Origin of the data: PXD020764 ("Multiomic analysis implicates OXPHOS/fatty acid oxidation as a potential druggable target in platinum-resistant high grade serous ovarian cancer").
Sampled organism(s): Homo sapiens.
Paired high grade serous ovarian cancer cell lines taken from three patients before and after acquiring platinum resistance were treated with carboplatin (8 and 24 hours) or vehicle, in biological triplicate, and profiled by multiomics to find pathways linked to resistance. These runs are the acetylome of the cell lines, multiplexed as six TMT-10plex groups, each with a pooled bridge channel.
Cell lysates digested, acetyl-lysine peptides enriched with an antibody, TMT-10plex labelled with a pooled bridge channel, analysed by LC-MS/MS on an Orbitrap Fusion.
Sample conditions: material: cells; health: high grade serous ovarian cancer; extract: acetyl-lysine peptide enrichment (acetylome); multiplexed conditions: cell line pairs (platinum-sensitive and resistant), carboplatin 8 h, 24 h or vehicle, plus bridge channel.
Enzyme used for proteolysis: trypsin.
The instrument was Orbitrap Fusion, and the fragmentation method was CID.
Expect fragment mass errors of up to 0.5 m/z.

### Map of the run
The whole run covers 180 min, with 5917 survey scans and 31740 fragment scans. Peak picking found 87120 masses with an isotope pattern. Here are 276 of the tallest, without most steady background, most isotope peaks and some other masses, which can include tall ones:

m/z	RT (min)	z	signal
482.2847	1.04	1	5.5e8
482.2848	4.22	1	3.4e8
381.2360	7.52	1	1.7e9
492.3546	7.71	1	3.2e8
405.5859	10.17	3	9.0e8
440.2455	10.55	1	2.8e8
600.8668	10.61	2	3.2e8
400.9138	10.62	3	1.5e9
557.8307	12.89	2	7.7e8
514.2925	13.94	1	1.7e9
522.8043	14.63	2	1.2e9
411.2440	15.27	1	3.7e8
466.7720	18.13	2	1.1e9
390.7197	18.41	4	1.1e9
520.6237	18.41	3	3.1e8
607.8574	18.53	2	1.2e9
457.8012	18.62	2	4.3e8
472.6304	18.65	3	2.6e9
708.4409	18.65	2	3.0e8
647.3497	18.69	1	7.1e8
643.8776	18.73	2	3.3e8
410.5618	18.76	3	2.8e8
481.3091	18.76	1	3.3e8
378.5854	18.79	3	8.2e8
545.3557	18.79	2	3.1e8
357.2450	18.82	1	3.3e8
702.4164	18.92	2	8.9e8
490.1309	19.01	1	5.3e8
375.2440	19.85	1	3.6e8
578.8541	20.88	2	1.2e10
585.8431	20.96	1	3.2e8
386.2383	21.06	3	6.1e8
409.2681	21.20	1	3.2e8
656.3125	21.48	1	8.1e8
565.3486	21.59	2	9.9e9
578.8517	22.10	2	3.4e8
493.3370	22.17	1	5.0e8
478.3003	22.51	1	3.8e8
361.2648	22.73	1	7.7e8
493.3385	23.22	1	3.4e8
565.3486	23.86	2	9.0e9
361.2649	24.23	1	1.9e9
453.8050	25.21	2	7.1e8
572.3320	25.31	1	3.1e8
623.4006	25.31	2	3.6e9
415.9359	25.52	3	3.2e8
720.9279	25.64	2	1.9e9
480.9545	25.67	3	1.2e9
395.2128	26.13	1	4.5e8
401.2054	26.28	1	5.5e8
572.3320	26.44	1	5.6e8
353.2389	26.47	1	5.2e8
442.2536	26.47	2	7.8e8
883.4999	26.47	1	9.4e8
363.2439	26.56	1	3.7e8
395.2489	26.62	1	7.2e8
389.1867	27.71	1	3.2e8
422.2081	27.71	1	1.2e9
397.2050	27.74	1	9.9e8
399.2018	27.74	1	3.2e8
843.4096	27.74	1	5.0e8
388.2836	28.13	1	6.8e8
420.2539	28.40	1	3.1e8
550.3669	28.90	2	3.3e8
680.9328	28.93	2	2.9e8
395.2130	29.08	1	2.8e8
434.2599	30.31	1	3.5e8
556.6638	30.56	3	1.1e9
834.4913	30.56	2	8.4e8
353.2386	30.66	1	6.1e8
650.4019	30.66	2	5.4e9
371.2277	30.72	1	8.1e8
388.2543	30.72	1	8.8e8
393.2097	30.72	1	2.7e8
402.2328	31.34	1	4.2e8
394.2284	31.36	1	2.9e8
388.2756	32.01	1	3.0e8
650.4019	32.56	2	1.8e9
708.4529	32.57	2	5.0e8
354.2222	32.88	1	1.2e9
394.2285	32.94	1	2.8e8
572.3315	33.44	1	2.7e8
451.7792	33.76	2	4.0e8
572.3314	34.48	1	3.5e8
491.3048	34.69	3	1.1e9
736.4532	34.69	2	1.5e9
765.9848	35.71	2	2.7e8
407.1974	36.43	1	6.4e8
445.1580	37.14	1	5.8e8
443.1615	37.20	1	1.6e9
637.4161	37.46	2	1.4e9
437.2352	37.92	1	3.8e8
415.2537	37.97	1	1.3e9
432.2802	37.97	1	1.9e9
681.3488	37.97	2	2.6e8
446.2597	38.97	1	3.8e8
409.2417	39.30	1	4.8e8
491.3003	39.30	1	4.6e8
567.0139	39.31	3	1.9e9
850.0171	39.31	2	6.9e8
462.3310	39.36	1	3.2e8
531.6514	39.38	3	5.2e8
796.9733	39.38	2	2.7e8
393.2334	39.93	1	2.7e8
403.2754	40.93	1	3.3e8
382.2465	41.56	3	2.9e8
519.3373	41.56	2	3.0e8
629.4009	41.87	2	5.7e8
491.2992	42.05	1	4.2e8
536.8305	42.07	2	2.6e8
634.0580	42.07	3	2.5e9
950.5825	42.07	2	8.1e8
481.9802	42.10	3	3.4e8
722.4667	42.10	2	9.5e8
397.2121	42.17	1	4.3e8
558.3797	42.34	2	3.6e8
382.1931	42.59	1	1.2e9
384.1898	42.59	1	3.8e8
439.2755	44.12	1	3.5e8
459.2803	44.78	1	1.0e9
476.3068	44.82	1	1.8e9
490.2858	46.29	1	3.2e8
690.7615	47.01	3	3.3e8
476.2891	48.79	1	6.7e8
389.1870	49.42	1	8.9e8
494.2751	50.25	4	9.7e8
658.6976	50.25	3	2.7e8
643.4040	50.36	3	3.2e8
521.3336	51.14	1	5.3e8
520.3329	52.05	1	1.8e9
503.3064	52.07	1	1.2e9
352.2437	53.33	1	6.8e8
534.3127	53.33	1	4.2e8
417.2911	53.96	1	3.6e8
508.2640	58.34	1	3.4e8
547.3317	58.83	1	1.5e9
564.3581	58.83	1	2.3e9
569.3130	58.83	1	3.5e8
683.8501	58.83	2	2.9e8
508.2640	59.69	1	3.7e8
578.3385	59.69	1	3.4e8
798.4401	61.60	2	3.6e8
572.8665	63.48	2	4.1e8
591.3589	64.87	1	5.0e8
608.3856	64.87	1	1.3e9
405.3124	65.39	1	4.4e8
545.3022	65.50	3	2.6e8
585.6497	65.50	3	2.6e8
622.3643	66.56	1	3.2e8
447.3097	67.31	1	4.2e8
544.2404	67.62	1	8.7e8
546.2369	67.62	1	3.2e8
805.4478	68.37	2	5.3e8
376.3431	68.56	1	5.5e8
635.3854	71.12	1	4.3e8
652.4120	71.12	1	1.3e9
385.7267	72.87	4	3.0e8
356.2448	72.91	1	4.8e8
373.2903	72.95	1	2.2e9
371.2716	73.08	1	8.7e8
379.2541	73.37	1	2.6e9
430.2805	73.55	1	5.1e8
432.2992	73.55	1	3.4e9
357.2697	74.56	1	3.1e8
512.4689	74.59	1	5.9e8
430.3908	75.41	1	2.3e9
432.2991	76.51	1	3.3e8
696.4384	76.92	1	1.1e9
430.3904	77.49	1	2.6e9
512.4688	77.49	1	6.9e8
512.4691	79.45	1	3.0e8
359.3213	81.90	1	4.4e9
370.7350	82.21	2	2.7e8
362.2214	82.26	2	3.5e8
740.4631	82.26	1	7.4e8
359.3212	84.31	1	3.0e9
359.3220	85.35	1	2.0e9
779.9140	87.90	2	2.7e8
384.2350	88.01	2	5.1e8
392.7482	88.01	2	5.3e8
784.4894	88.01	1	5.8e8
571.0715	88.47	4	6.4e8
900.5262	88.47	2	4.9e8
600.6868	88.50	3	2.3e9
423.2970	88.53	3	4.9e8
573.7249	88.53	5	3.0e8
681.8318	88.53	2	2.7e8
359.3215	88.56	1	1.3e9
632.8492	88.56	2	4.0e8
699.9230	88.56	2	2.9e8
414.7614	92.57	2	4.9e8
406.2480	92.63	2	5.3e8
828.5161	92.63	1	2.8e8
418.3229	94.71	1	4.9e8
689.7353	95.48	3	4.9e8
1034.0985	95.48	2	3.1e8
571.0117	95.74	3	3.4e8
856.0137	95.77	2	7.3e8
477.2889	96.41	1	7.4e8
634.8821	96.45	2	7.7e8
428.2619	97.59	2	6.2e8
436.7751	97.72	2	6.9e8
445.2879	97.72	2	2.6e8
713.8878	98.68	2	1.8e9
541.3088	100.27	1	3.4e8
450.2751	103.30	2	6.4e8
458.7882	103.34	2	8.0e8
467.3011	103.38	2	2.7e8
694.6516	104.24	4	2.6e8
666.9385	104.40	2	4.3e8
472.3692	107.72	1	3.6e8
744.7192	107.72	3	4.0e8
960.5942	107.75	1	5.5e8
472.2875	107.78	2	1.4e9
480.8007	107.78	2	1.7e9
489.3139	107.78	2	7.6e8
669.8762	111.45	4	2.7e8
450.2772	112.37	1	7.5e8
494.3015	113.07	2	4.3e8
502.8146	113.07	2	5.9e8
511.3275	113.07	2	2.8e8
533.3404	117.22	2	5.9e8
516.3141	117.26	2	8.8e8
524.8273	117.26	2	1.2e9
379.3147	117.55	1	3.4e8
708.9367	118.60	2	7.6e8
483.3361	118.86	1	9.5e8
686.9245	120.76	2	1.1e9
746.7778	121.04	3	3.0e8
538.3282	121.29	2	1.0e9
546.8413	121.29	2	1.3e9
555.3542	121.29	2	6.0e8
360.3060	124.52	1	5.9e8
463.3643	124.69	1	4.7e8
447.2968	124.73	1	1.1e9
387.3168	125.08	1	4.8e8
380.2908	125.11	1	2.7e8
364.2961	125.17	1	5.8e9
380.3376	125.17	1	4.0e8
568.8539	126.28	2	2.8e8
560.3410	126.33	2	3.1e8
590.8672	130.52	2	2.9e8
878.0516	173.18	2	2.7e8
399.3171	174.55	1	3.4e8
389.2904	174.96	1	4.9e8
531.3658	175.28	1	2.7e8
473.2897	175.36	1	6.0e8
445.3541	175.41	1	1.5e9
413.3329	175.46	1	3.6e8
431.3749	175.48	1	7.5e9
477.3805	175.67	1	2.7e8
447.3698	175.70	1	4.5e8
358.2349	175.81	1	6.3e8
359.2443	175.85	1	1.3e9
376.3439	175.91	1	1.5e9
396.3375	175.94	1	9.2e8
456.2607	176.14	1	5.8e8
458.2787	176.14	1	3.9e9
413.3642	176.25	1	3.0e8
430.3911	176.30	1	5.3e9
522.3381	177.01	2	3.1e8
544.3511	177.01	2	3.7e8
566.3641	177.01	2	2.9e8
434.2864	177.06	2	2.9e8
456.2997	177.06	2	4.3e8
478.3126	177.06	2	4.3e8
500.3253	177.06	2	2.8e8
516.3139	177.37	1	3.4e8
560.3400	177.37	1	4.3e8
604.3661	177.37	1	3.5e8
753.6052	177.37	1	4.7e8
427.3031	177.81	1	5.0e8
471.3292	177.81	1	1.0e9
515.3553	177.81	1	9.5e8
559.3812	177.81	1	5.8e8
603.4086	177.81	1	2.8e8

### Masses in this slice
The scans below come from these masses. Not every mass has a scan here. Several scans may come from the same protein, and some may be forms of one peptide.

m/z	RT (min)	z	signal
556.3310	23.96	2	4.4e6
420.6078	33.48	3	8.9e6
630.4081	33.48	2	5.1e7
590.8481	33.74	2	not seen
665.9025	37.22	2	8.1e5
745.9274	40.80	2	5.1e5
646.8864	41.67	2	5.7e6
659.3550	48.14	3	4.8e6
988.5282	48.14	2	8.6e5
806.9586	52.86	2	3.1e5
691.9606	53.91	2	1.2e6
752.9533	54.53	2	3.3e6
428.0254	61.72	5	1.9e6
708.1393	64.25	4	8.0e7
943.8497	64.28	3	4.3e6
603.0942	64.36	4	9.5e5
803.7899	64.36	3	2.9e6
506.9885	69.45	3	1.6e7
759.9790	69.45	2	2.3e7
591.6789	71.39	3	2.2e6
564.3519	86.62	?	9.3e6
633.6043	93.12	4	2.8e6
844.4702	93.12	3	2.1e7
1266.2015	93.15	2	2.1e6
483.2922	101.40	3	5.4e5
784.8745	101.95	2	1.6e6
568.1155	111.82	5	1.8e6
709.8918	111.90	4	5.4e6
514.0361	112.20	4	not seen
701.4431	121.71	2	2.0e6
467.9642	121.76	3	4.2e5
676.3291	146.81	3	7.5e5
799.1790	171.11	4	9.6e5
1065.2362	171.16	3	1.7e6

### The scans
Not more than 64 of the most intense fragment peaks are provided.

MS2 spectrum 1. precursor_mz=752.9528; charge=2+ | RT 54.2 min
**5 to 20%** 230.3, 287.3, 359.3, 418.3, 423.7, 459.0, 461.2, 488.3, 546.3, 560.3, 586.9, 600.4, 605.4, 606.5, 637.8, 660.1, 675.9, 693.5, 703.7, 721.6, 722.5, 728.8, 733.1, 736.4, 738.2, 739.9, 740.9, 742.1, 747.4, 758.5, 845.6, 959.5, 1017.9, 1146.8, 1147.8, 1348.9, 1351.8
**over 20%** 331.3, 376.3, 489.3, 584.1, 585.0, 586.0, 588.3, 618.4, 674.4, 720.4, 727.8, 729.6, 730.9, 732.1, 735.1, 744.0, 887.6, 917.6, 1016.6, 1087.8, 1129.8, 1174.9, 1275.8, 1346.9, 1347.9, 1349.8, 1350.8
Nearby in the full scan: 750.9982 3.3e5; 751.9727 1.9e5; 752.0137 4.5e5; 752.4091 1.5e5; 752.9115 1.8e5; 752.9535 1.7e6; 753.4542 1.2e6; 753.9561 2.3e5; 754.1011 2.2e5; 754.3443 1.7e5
Proposed peptide: (tmt)-TSAVK(ac)EELK(tmt)
P(correct): 99%
Alternative assignments: none
Protein: Bromodomain and PHD finger-containing protein 3 (BRPF3, Q9ULD4)
Fragment ions: b1 331.3; y1-NH3 359.3; y1 376.3; b2 418.3; a3 461.2; y2 or b3 489.3; b4 588.3; y3-H2O 600.4; y3 618.4; parent-H2O++ 744.0; y4 747.4; b5 758.5; b6 887.6; y5 917.6; y6 1016.6; y7 1087.8; b8 1129.8; y8 1174.9

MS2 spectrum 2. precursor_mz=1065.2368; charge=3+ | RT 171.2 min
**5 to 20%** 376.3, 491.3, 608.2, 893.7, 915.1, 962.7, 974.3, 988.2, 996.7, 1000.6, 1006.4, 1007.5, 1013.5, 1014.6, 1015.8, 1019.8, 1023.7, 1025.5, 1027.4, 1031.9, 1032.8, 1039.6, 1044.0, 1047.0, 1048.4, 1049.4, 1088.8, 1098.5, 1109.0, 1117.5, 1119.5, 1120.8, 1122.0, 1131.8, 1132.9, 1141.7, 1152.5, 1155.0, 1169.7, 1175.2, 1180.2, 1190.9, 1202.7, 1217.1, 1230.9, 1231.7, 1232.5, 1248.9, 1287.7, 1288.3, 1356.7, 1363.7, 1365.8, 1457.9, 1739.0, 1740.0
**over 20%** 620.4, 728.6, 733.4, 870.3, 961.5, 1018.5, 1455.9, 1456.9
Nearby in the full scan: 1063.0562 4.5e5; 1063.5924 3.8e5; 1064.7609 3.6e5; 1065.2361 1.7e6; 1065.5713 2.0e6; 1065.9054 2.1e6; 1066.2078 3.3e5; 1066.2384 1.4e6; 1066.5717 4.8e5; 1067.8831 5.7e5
Proposed peptide: (tmt)-IPVTDEEQTNVPYIYAIGDILEDK(tmt)
P(correct): 99%
Alternative assignments: none
Protein: Thioredoxin reductase 1, cytoplasmic (TXNRD1, Q16881)
Fragment ions: y1 376.3; y2 491.3; y3 620.4; b11++ 728.6; y4 733.4; y13++ 870.3; b14++ 915.1; y6 961.5; y6 13C 962.7; b15++ 996.7; y7-H2O 1000.6; b7 1013.5; b7 13C 1014.6; y7 1018.5; y16++ 1027.4; b16++ 1031.9; b17++ 1088.8; b18++ 1117.5; y8 1131.8; y8 13C 1132.9; b8 1141.7; y9 1202.7; b21++ 1287.7; b10 1356.7; y10 1365.8; b11 1455.9; b11 13C 1456.9; y13 1739.0; y13 13C 1740.0

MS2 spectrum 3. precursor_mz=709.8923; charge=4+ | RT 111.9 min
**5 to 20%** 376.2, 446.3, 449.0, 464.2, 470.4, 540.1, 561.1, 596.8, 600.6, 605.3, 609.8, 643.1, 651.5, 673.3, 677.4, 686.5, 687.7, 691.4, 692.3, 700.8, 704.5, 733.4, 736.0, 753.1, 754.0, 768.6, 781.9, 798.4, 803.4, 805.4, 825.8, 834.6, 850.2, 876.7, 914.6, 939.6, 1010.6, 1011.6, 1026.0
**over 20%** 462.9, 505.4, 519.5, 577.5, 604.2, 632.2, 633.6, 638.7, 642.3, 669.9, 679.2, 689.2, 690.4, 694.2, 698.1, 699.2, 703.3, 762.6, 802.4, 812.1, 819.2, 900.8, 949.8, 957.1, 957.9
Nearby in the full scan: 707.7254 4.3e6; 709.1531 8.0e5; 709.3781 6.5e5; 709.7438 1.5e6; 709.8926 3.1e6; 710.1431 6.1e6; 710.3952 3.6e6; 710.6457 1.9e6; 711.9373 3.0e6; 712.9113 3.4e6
Proposed peptide: (tmt)-YALLPHLYTLFHQAHVAGETVAR
P(correct): 99%
Alternative assignments: none
Protein: Lysosomal alpha-glucosidase (GAA, P10253)
Fragment ions: y4 446.3; b6++ 462.9; b2 464.2; b7++ 519.5; y6 632.2; b14+++ 633.6; b9++ 651.5; b15+++ 679.2; b4 690.4; b4 13C 691.4; y7 703.3; y7 13C 704.5; y14++ 768.6; b11++ 781.9; y8 802.4; y8 13C 803.4; y15++ 819.2; y16++ 900.8; y9 939.6; b14++ 949.8; y17++ 957.1; y10 1010.6; y10 13C 1011.6; y18++ 1026.0

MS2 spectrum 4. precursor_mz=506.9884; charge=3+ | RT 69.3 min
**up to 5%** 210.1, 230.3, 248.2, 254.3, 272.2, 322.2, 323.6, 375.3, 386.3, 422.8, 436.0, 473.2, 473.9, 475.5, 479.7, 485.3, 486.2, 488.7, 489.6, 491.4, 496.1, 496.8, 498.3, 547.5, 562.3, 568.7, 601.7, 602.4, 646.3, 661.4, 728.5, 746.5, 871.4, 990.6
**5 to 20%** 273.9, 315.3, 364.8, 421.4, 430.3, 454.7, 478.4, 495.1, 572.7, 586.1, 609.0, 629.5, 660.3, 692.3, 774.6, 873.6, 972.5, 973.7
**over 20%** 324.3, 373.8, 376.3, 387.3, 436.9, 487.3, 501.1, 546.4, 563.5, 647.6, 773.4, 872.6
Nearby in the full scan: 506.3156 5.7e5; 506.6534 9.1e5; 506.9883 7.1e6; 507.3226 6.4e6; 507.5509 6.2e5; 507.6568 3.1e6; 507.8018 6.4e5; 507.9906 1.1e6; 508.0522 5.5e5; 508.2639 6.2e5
Proposed peptide: (tmt)-TVTELVTK(ac)K(tmt)
P(correct): 99%
Alternative assignments: none
Protein: pre-rRNA 2'-O-ribose RNA methyltransferase FTSJ3 (FTSJ3, Q8IY81)
Fragment ions: y2++ 273.9; y4-H2O++ 364.8; y4++ 373.8; y1 376.3; b5++ 387.3; y5-H2O++ 421.4; b6++ 436.9; b7-H2O++ 478.4; b7++ 487.3; y6++ 495.1; parent-H2O+++ 501.1; y2 546.4; y2 13C 547.5; b8-H2O++ 563.5; b8++ 572.7; y3-H2O 629.5; y3 647.6; b4 660.3; b4 13C 661.4; y4 746.5; b5 773.4; b5 13C 774.6; b6 872.6; b6 13C 873.6

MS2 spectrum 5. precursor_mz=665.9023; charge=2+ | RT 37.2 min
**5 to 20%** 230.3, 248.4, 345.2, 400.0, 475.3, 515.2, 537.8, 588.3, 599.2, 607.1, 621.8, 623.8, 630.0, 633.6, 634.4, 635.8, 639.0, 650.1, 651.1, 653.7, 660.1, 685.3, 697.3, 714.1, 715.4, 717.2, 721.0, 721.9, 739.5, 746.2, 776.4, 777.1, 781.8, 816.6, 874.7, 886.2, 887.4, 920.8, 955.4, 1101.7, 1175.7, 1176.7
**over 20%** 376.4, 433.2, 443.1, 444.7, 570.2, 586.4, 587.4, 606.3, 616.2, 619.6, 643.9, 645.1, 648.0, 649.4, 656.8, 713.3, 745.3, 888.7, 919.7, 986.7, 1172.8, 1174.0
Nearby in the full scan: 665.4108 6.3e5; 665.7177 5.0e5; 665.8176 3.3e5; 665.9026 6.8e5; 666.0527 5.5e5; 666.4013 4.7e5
Proposed peptide: (tmt)-DK(ac)TEPIK(tmt)
P(correct): 98%
Alternative assignments: none
Protein: Lipoamide acyltransferase component of branched-chain alpha-keto acid dehydrogenase complex, mitochondrial (DBT, P11182)
Fragment ions: b1 345.2; y1 376.4; b2 515.2; y3 586.4; y3 13C 587.4; b3-NH3 599.2; b3 616.2; parent-H2O++ 656.8; b4 745.3; b4 13C 746.2; y5 816.6; b6 955.4; y6 986.7

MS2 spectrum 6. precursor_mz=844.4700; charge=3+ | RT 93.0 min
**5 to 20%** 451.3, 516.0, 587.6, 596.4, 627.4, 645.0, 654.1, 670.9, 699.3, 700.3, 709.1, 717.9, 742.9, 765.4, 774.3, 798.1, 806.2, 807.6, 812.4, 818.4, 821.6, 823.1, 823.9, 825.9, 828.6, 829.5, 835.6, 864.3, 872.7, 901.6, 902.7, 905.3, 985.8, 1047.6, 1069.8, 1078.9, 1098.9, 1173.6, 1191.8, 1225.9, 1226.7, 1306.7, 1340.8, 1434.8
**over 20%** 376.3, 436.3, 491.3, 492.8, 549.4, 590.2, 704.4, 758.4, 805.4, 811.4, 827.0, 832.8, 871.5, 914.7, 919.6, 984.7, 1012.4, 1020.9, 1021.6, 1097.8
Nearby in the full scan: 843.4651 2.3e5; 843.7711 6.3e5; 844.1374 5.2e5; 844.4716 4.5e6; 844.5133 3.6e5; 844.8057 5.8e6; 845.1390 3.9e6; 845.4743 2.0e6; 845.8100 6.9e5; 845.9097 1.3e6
Proposed peptide: (tmt)-AGVK(ac)MILIQDGSQNTNVDK(tmt)
P(correct): 99%
Alternative assignments: none
Protein: Far upstream element-binding protein 2 (KHSRP, Q92945)
Fragment ions: y1 376.3; b6++ 436.3; y6-H2O++ 451.3; y2 491.3; b7++ 492.8; b8++ 549.4; y3 590.2; y9++ 596.4; b4 627.4; y10-H2O++ 645.0; y10++ 654.1; b10++ 670.9; b11++ 699.3; y4 704.4; y11-H2O++ 709.1; y11++ 717.9; b12++ 742.9; b5 758.4; y12-H2O++ 765.4; y12++ 774.3; b13-H2O++ 798.1; y5 805.4; y5 13C 806.2; b14++ 864.3; b6 871.5; b6 13C 872.7; b15++ 914.7; y6 919.6; b7 984.7; b7 13C 985.8; b17++ 1020.9; y7 1047.6; b18-H2O++ or a8 1069.8; b18++ or y17-H2O++ 1078.9; b8 1097.8; b8 13C 1098.9; y9-H2O 1173.6; b9 1225.9; b9 13C 1226.7; y10 1306.7; b10 1340.8; y11 1434.8

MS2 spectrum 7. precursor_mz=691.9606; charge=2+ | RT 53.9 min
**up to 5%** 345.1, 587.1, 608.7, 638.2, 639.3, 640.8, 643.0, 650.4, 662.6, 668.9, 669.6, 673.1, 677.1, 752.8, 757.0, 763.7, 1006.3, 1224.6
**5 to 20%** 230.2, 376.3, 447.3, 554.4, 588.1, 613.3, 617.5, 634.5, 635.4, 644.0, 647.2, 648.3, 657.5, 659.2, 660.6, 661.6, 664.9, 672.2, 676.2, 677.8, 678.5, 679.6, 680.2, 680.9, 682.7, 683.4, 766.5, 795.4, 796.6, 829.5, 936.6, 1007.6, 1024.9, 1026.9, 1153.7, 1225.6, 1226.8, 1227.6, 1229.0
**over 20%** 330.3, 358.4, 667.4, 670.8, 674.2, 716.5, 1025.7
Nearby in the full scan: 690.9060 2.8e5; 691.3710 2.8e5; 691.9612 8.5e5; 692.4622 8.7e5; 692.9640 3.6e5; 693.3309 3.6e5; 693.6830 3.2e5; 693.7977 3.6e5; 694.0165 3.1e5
Proposed peptide: (tmt)-QPVIVK(ac)AK(tmt)
P(correct): 99%
Alternative assignments: none
Protein: Large ribosomal subunit protein uL15 (RPL27A, P46776)
Fragment ions: a1 330.3; b1 or y1-H2O 358.4; y1 376.3; y2 447.3; b3 554.4; y3 617.5; b4-NH3 650.4; b4 667.4; y4 716.5; b5 766.5; y5 829.5; b6 936.6; b7 1007.6; y7 1025.7; y7 13C 1026.9

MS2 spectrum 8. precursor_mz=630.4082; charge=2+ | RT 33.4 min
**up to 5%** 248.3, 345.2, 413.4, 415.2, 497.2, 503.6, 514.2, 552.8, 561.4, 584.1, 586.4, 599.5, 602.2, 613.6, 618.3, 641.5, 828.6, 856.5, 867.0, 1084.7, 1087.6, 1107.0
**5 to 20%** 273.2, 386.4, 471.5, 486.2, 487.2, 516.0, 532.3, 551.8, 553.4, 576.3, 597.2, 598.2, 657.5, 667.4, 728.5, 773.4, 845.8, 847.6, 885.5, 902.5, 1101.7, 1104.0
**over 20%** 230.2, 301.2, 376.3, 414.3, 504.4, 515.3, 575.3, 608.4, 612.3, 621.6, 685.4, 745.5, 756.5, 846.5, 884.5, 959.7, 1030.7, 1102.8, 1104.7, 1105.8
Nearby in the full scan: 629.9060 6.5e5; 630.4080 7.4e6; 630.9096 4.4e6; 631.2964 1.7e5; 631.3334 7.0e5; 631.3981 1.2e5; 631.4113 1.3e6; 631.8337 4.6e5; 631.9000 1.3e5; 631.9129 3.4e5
Proposed peptide: (tmt)-AITK(ac)AQK(tmt)
P(correct): 99%
Alternative assignments: none
Protein: Histone H2B type 1-B (H2BC3, P33778)
Fragment ions: a1 273.2; b1 301.2; y1 376.3; a2 386.4; b2 414.3; b2 13C 415.2; y6-H2O++ 471.5; y2-NH3 or a3 487.2; y2 504.4; b3 515.3; y3 575.3; y3 13C 576.3; parent-H2O++ 621.6; a4 657.5; b4-H2O 667.4; b4 685.4; y4 745.5; b5 756.5; y5-H2O 828.6; y5 846.5; y5 13C 847.6; a6 856.5; b6 884.5; b6 13C 885.5; y6 959.7

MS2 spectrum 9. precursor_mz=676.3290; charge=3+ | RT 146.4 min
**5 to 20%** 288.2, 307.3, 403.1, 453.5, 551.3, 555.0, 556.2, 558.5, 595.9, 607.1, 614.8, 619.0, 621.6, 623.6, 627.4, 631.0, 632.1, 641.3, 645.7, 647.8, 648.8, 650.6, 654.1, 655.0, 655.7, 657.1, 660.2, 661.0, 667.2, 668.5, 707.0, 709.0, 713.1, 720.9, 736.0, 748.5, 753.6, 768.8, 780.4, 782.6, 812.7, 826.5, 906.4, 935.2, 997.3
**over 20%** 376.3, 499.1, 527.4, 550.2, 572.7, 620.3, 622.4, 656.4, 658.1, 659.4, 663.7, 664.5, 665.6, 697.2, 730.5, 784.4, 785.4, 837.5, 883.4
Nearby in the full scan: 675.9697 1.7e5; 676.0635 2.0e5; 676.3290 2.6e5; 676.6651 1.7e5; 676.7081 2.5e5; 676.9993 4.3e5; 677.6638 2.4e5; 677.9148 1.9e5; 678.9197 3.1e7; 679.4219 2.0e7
Proposed peptide: (tmt)-QMGYQC(cam)FVSFFDLR
P(correct): 99%
Alternative assignments: none
Protein: Eukaryotic translation initiation factor 3 subunit I (EIF3I, Q13347)
Fragment ions: y2 288.2; y3 403.1; y4 550.2; y4 13C 551.3; b7++ 572.7; y9++ 595.9; b8++ 622.4; y5 697.2; b10-H2O++ 730.5; y6 784.4; y6 13C 785.4; b11++ 812.7; y7 883.4; b6 997.3

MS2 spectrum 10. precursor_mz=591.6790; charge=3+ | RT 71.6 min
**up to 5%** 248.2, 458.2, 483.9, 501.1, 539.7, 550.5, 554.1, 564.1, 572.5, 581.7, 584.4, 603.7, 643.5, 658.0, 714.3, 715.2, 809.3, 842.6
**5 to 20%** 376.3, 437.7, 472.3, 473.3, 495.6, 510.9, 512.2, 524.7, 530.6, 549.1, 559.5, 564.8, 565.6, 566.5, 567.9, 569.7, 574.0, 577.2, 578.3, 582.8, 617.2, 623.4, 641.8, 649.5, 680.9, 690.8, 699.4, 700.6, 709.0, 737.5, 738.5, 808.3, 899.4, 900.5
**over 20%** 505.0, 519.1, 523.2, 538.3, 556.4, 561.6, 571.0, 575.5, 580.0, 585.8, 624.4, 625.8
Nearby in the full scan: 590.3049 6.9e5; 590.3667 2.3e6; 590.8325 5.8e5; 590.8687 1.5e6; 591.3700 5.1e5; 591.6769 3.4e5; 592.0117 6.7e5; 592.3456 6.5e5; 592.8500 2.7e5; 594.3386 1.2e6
Proposed peptide: (tmt)-QWVAAGGHITFK(tmt)
P(correct): 99%
Alternative assignments: none
Protein: RNA-binding protein 12 (RBM12, Q9NTZ6)
Fragment ions: y1 376.3; y5++ 437.7; b8++ 519.1; y2 523.2; b9++ 575.5; parent-H2O+++ 585.8; y3 624.4; b10++ 625.8; b3 643.5; b4 714.3; y4 737.5; y4 13C 738.5; b6 842.6; b7 899.4; b7 13C 900.5

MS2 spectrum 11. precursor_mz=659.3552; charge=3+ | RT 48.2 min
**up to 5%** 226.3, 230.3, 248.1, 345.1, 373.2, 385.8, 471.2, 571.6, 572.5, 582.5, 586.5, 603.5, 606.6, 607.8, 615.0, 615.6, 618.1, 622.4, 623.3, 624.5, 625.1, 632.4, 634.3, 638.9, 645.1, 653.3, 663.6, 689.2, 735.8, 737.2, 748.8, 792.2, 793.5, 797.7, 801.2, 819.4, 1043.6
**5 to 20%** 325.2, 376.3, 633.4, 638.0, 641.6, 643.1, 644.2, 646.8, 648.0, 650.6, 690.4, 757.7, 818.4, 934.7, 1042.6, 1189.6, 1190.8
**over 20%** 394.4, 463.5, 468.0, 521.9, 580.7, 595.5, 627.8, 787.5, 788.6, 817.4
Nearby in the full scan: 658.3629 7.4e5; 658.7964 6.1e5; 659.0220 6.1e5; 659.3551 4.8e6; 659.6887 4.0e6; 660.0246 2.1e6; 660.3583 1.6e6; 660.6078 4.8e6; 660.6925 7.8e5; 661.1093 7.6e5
Proposed peptide: (tmt)-ENSEQPQFPGK(ac)SK(tmt)
P(correct): 99%
Alternative assignments: none
Protein: Bromodomain and PHD finger-containing protein 3 (BRPF3, Q9ULD4)
Fragment ions: y1 376.3; y5++ 394.4; y2 463.5; y6++ 468.0; b7++ 521.9; y8++ 580.7; b8++ 595.5; y3 633.4; y3 13C 634.3; b9++ or y9++ 644.2; b4 689.2; y4 690.4; b11++ 757.7; y5 787.5; y5 13C 788.6; b5 817.4; b5 13C 818.4; y6 934.7; b7 1042.6; b7 13C 1043.6; b8 1189.6

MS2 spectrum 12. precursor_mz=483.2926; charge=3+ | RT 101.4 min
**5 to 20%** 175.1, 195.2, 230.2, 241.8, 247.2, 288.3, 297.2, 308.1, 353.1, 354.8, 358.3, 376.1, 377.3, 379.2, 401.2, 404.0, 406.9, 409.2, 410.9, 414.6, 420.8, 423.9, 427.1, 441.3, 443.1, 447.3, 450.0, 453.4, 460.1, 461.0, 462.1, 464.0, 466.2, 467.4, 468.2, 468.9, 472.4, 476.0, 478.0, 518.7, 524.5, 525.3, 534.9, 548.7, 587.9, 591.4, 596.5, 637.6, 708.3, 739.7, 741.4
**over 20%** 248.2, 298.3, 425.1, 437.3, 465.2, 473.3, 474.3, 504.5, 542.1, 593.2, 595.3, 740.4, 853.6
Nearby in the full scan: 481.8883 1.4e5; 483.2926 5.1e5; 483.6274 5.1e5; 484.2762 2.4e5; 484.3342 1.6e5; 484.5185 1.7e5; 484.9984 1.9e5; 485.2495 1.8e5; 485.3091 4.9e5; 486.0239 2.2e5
Proposed peptide: (tmt)-YSLFILGHLR
P(correct): 99%
Alternative assignments: none
Protein: Probable helicase senataxin (SETX, Q7Z333)
Fragment ions: y1 175.1; y5++ 298.3; y6++ 354.8; y3 425.1; y4-NH3 465.2; y4-NH3 13C 466.2; b3 593.2; y5 595.3; y6 708.3; b4 740.4; b4 13C 741.4

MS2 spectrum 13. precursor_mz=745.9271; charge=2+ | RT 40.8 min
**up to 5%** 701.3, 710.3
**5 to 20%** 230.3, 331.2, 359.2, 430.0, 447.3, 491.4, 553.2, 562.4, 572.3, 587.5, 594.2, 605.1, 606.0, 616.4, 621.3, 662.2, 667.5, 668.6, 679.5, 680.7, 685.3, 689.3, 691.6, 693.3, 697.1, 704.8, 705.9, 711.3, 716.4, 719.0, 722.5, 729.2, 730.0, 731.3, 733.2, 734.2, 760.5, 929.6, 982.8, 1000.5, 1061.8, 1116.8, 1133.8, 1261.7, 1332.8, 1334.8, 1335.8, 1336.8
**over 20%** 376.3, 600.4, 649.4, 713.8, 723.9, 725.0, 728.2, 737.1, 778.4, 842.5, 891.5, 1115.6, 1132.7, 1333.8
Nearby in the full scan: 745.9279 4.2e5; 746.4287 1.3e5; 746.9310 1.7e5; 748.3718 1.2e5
Proposed peptide: (tmt)-EAK(ac)LESADK(tmt)
P(correct): 99%
Alternative assignments: none
Protein: THUMP domain-containing protein 1 (THUMPD1, Q9NXG2)
Fragment ions: a1 331.2; b1 359.2; y1 376.3; y2 491.4; y3 562.4; a3 572.3; b3 600.4; y4 649.4; parent-H2O++ 737.1; y5-H2O 760.5; y5 778.4; b5 842.5; y6 891.5; b6 929.6; b7 1000.5; b8 1115.6; b8 13C 1116.8; y8 1132.7; y8 13C 1133.8

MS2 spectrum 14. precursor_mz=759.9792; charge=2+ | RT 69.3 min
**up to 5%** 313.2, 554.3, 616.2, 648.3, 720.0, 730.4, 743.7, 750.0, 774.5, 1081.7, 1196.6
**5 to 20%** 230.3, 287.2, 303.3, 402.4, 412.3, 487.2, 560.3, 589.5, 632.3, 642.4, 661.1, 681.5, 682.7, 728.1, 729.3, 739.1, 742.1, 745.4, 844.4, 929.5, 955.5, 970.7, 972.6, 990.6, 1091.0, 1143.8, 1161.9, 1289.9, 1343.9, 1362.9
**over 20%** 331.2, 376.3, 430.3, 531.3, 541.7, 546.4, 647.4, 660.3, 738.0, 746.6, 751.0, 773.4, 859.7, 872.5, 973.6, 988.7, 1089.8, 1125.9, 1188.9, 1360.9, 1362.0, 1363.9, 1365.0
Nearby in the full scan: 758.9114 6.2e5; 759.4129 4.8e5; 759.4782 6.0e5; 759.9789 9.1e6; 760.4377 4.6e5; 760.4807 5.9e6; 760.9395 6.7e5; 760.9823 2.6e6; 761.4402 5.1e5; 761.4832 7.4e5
Same neutral mass as scan 4, at another charge and at about the same time. The peaks in common include that scan's b4, b5, b6, y1, y2, y3 and y4.
Proposed peptide: (tmt)-TVTELVTK(ac)K(tmt)
P(correct): 99%
Alternative assignments: none
Protein: pre-rRNA 2'-O-ribose RNA methyltransferase FTSJ3 (FTSJ3, Q8IY81)
Fragment ions: a1 303.3; b1 331.2; y1 376.3; a2 402.4; b2-H2O 412.3; b2 430.3; b3 531.3; y2 546.4; b4-H2O 642.4; y3 647.4; y3 13C 648.3; b4 660.3; b4 13C 661.1; y4 746.6; parent-H2O++ 751.0; b5 773.4; b5 13C 774.5; y5 859.7; b6 872.5; b7-H2O 955.5; y6-H2O 970.7; b7 973.6; y6 988.7; y7 1089.8; b8 1143.8; y8 1188.9

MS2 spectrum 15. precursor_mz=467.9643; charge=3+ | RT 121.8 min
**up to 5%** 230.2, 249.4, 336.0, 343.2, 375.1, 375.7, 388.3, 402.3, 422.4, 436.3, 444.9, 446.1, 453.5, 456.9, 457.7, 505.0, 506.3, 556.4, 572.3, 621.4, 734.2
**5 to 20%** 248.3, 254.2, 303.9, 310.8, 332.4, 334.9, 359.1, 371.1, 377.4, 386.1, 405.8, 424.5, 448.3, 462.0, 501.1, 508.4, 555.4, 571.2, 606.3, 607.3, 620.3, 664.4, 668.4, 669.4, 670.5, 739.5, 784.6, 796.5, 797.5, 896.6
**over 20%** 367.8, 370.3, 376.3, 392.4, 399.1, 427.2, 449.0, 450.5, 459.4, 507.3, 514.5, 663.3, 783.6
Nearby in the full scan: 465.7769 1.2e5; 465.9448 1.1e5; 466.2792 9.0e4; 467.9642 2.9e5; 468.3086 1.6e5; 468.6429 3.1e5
Proposed peptide: (tmt)-ILVLAGFGNLR
P(correct): 99%
Alternative assignments: none
Protein: Eukaryotic translation initiation factor 2A (EIF2A, Q9BY44)
Fragment ions: y4++ 230.2; y5++ 303.9; y6++ 332.4; b4++ 334.9; b1 343.2; y7++ 367.8; b5++ 370.3; b6++ 399.1; y3 402.3; y8++ 424.5; y4 459.4; b3 555.4; b3 13C 556.4; y5 606.3; y5 13C 607.3; y6 663.3; y6 13C 664.4; b4 668.4; b4 13C 669.4; b5 739.5; b6 796.5; b6 13C 797.5

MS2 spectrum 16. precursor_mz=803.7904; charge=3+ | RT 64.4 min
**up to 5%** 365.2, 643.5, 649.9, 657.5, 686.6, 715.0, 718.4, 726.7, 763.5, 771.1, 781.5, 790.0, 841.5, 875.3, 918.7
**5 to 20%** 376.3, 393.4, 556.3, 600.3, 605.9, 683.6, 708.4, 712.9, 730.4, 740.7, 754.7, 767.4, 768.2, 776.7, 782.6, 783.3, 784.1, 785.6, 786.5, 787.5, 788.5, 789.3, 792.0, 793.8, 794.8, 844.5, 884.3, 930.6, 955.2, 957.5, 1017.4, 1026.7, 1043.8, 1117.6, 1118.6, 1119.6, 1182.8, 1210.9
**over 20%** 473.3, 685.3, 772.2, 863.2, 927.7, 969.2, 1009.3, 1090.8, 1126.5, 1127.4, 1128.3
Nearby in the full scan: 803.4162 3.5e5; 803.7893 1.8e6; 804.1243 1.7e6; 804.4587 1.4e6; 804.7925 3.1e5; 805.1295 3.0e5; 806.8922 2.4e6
Proposed peptide: (tmt)-YYETGSIRPGVIGGSK(ac)PK(tmt)
P(correct): 99%
Alternative assignments: none
Protein: Paired box protein Pax-8 (PAX8, Q06710)
Fragment ions: a1 365.2; y1 376.3; b1 393.4; y2 473.3; b2 556.3; b8++ 600.3; y10++ 605.9; y3 643.5; a3 657.5; b3 685.3; y4 730.4; y12++ 740.7; y13++ 784.1; y6 844.5; y15++ 863.2; b15++ 884.3; y16++ 927.7; b6 930.6; y7 957.5; b16++ 969.2; y17++ 1009.3; b17++ 1017.4; y10 1210.9

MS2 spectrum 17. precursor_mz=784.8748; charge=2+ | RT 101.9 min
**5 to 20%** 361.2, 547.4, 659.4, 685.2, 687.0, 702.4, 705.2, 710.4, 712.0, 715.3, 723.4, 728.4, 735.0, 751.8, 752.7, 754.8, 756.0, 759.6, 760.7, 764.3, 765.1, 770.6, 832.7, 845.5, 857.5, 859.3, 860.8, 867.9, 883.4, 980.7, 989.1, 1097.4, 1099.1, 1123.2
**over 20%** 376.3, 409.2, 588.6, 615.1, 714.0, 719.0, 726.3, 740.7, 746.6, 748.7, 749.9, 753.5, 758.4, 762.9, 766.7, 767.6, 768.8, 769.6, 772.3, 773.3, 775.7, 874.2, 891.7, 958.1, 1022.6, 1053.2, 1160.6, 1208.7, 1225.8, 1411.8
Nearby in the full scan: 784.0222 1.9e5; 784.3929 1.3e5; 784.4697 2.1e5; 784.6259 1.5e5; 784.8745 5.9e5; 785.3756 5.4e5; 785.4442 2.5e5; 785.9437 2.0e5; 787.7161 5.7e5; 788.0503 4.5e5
Proposed peptide: (tmt)-MWYFTSDFSR
P(correct): 90%
Alternative assignments: none
Protein: Trimethyllysine dioxygenase, mitochondrial (TMLHE, Q9NVH6)
Fragment ions: b1 361.2; y3 409.2; b2 547.4; b3 710.4; parent-H2O++ 775.7; b4 857.5; y7 859.3; y8 1022.6; b7 1160.6; y9 1208.7

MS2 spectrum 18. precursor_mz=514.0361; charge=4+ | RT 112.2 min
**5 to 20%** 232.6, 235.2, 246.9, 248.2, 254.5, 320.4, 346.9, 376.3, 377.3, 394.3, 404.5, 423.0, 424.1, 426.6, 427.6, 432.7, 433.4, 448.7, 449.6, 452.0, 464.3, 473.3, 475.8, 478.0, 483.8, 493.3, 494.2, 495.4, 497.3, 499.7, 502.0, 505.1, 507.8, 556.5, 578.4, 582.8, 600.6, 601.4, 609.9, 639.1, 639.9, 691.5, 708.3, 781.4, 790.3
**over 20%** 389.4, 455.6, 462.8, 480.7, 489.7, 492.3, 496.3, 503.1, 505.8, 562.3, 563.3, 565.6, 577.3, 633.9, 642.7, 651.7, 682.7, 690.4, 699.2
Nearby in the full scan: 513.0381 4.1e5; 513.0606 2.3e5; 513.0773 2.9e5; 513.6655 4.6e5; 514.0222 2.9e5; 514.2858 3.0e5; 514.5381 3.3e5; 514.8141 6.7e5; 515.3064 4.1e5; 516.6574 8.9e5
Compared with scan 3, this peptide measures about 783.42 Da lighter. The peaks in common include scan 3's b2, b4, b6++, b9++ and b11++. Shifted by that mass, divided by the ion's charge: scan 3's y17++ to 565.6 (y9++ here), y18++ to 633.9 (y10++ here).
Proposed peptide: (tmt)-YALLPHLYTLFHQAH
P(correct): 99%
Alternative assignments: none
Protein: Lysosomal alpha-glucosidase (GAA, P10253)
Fragment ions: y11+++ 455.6; b6++ 462.8; b2 464.3; y4 492.3; y4 13C 493.3; y9++ 565.6; b3 577.3; b3 13C 578.4; y10++ 633.9; y5 639.1; b9++ 651.7; y11++ 682.7; b4 690.4; b4 13C 691.5; b11++ 781.4

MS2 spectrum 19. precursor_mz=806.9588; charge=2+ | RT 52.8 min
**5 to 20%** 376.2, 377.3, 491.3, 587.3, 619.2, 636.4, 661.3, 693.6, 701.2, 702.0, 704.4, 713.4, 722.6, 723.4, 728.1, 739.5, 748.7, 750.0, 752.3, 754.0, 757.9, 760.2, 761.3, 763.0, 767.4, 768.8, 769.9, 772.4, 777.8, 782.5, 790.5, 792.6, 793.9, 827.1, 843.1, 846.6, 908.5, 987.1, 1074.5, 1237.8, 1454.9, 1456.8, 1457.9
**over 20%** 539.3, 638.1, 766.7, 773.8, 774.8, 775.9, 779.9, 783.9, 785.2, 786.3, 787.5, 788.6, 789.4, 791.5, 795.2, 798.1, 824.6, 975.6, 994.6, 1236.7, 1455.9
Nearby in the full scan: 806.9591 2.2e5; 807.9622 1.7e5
Proposed peptide: (tmt)-FNQK(ac)GEVYK(tmt)
P(correct): 99%
Alternative assignments: none
Protein: Lipoamide acyltransferase component of branched-chain alpha-keto acid dehydrogenase complex, mitochondrial (DBT, P11182)
Fragment ions: y1 376.2; b2 491.3; y2 539.3; y3 638.1; y4 767.4; b4-NH3 772.4; b4 789.4; b4 13C 790.5; parent-H2O++ 798.1; y5 824.6; b5 846.6; b6 975.6; y6 994.6; b7 1074.5; y8 1236.7; y8 13C 1237.8

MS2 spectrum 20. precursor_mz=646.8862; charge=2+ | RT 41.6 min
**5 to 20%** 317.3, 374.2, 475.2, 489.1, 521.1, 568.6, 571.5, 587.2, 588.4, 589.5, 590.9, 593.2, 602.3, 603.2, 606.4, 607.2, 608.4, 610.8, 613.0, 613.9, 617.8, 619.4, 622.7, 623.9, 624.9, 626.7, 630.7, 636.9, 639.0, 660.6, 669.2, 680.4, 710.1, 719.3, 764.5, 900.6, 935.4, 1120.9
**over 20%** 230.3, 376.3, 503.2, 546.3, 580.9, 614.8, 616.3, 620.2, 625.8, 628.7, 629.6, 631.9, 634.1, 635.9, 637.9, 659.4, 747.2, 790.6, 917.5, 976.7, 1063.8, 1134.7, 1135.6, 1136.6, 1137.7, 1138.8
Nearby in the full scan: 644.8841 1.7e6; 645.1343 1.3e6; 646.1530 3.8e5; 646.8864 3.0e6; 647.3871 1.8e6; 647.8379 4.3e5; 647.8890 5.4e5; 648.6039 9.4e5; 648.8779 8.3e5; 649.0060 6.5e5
Proposed peptide: (tmt)-SGEMIK(ac)K(tmt)
P(correct): 99%
Alternative assignments: none
Protein: Far upstream element-binding protein 2 (KHSRP, Q92945)
Fragment ions: b1 317.3; b2 374.2; y1 376.3; a3 475.2; y6++ 489.1; b3 503.2; y2 546.3; b4-H2O 616.3; b4 634.1; parent-H2O++ 637.9; y3 659.4; y3 13C 660.6; b5 747.2; y4 790.6; b6 917.5; y6 976.7

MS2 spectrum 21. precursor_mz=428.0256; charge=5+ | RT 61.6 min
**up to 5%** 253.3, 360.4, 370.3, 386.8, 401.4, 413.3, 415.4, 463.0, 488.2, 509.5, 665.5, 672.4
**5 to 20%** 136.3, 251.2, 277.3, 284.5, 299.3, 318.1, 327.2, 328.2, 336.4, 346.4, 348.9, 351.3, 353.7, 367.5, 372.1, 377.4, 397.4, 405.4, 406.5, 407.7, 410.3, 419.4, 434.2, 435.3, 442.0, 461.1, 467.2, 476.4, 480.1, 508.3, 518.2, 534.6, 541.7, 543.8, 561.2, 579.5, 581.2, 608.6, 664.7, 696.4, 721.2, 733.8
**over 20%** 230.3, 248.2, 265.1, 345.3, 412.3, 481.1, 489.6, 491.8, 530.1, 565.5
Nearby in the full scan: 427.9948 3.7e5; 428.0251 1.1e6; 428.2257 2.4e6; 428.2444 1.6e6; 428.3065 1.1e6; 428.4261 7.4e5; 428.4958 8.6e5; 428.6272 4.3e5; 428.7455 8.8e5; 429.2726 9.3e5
Proposed peptide: (tmt)-HAEEPWVHLHYYGLR
P(correct): 99%
Alternative assignments: none
Protein: DNA-directed RNA polymerase III subunit RPC5 (POLR3E, Q9NVU0)
Fragment ions: immonium Y 136.3; y5++ 336.4; y3 345.3; b4++ 348.9; b1 367.5; b5++ 397.4; a2 410.3; b10+++ 489.6; y4 508.3; y4 13C 509.5; y8++ 530.1; y9++ 579.5; b8++ 608.6; y10++ 672.4; b4 696.4; y11++ 721.2; b10++ 733.8

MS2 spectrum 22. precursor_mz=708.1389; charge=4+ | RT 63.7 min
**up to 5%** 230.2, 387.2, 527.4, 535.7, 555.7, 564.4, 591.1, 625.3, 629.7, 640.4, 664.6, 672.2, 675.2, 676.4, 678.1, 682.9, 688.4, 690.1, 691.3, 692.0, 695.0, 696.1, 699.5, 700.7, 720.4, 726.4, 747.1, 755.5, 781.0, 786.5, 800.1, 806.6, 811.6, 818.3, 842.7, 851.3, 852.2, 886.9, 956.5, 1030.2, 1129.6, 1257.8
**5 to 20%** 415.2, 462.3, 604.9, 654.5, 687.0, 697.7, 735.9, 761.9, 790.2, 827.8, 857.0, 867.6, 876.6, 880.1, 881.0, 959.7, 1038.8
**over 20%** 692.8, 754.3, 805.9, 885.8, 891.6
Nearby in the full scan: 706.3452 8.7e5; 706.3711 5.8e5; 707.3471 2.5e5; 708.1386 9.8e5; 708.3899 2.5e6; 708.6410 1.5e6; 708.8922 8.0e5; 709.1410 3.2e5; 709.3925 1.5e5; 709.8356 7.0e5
Proposed peptide: (tmt)-GQPLEPK(tmt)VYTMGPPREELSSR
P(correct): 99%
Alternative assignments: none
Fragment ions: a2 387.2; b2 415.2; y4 462.3; y10++ 564.4; b7++ 604.9; b4 625.3; y11++ 629.7; y16-H2O+++ or y16-NH3+++ 687.0; y16+++ 692.8; y6 720.4; a5 726.4; b5 754.3; b5 13C 755.5; y13++ 761.9; b10++ 786.5; b17+++ 790.2; y19+++ 805.9; y14++ 811.6; b20+++ 885.8; y16++ 1038.8

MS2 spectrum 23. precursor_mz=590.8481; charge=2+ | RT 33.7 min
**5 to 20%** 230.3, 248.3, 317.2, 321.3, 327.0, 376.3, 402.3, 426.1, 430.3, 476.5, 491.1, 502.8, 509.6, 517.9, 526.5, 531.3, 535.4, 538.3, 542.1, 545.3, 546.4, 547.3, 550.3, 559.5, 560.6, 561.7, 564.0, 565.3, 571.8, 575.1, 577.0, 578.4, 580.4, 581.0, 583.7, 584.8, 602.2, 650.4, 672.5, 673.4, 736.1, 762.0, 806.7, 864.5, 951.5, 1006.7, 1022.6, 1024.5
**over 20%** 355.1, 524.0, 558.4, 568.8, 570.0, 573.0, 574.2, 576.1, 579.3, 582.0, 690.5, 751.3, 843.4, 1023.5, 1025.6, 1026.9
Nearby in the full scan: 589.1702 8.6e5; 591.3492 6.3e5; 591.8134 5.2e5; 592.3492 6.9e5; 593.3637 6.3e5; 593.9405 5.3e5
Proposed peptide: (tmt)-SITAAK(ac)YR
P(correct): 99%
Alternative assignments: none
Protein: Ribosome biogenesis protein BRX1 homolog (BRIX1, Q8TDN6)
Fragment ions: b1 317.2; y6++ 376.3; a2 402.3; b2 430.3; y3-NH3 491.1; b3 531.3; y4 579.3; y4 13C 580.4; parent-H2O++ 582.0; y5 650.4; b5 673.4; y6 751.3; b6 843.4; y7 864.5

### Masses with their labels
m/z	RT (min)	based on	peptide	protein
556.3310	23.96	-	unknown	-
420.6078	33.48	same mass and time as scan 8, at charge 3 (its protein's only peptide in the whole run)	(tmt)-AITK(ac)AQK(tmt)	H2BC3 (rests on one peptide)
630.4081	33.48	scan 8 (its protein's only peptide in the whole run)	(tmt)-AITK(ac)AQK(tmt)	H2BC3 (rests on one peptide)
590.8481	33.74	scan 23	(tmt)-SITAAK(ac)YR	BRIX1
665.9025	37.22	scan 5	(tmt)-DK(ac)TEPIK(tmt)	DBT
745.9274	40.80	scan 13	(tmt)-EAK(ac)LESADK(tmt)	THUMPD1
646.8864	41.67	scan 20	(tmt)-SGEMIK(ac)K(tmt)	KHSRP
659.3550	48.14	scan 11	(tmt)-ENSEQPQFPGK(ac)SK(tmt)	BRPF3
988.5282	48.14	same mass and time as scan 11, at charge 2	(tmt)-ENSEQPQFPGK(ac)SK(tmt)	BRPF3
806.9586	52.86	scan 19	(tmt)-FNQK(ac)GEVYK(tmt)	DBT
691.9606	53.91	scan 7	(tmt)-QPVIVK(ac)AK(tmt)	RPL27A
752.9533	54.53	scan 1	(tmt)-TSAVK(ac)EELK(tmt)	BRPF3
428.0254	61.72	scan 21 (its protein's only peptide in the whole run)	(tmt)-HAEEPWVHLHYYGLR	POLR3E (rests on one peptide)
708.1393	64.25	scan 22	(tmt)-GQPLEPK(tmt)VYTMGPPREELSSR	-
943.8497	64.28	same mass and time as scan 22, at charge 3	(tmt)-GQPLEPK(tmt)VYTMGPPREELSSR	-
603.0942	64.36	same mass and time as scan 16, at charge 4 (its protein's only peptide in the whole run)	(tmt)-YYETGSIRPGVIGGSK(ac)PK(tmt)	PAX8 (rests on one peptide)
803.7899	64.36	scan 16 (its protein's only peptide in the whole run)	(tmt)-YYETGSIRPGVIGGSK(ac)PK(tmt)	PAX8 (rests on one peptide)
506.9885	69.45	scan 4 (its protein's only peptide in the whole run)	(tmt)-TVTELVTK(ac)K(tmt)	FTSJ3 (rests on one peptide)
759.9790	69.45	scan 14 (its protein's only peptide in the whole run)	(tmt)-TVTELVTK(ac)K(tmt)	FTSJ3 (rests on one peptide)
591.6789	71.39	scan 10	(tmt)-QWVAAGGHITFK(tmt)	RBM12
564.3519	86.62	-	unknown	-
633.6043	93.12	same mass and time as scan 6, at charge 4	(tmt)-AGVK(ac)MILIQDGSQNTNVDK(tmt)	KHSRP
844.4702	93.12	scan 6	(tmt)-AGVK(ac)MILIQDGSQNTNVDK(tmt)	KHSRP
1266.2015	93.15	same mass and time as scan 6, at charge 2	(tmt)-AGVK(ac)MILIQDGSQNTNVDK(tmt)	KHSRP
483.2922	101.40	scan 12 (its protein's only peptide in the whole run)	(tmt)-YSLFILGHLR	SETX (rests on one peptide)
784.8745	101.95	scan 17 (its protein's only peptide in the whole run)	(tmt)-MWYFTSDFSR	TMLHE (rests on one peptide)
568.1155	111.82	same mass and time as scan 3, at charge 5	(tmt)-YALLPHLYTLFHQAHVAGETVAR	GAA
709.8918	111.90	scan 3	(tmt)-YALLPHLYTLFHQAHVAGETVAR	GAA
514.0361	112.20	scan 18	(tmt)-YALLPHLYTLFHQAH	GAA
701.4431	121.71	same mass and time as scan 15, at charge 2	(tmt)-ILVLAGFGNLR	EIF2A
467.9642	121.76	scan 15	(tmt)-ILVLAGFGNLR	EIF2A
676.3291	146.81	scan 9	(tmt)-QMGYQC(cam)FVSFFDLR	EIF3I
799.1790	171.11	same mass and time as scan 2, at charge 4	(tmt)-IPVTDEEQTNVPYIYAIGDILEDK(tmt)	TXNRD1
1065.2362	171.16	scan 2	(tmt)-IPVTDEEQTNVPYIYAIGDILEDK(tmt)	TXNRD1

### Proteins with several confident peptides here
- Scans 1 and 11: 2 peptides of Bromodomain and PHD finger-containing protein 3 (BRPF3, Q9ULD4). These scans cover residues 79-91 and 542-550 of its 1205 residues.
- Scans 3 and 18: 2 peptides of Lysosomal alpha-glucosidase (GAA, P10253). These scans cover residues 703-725 of its 952 residues.
- Scans 5 and 19: 2 peptides of Lipoamide acyltransferase component of branched-chain alpha-keto acid dehydrogenase complex, mitochondrial (DBT, P11182). These scans cover residues 251-257 and 432-440 of its 482 residues.
- Scans 6 and 20: 2 peptides of Far upstream element-binding protein 2 (KHSRP, Q92945). These scans cover residues 263-281 and 341-347 of its 711 residues.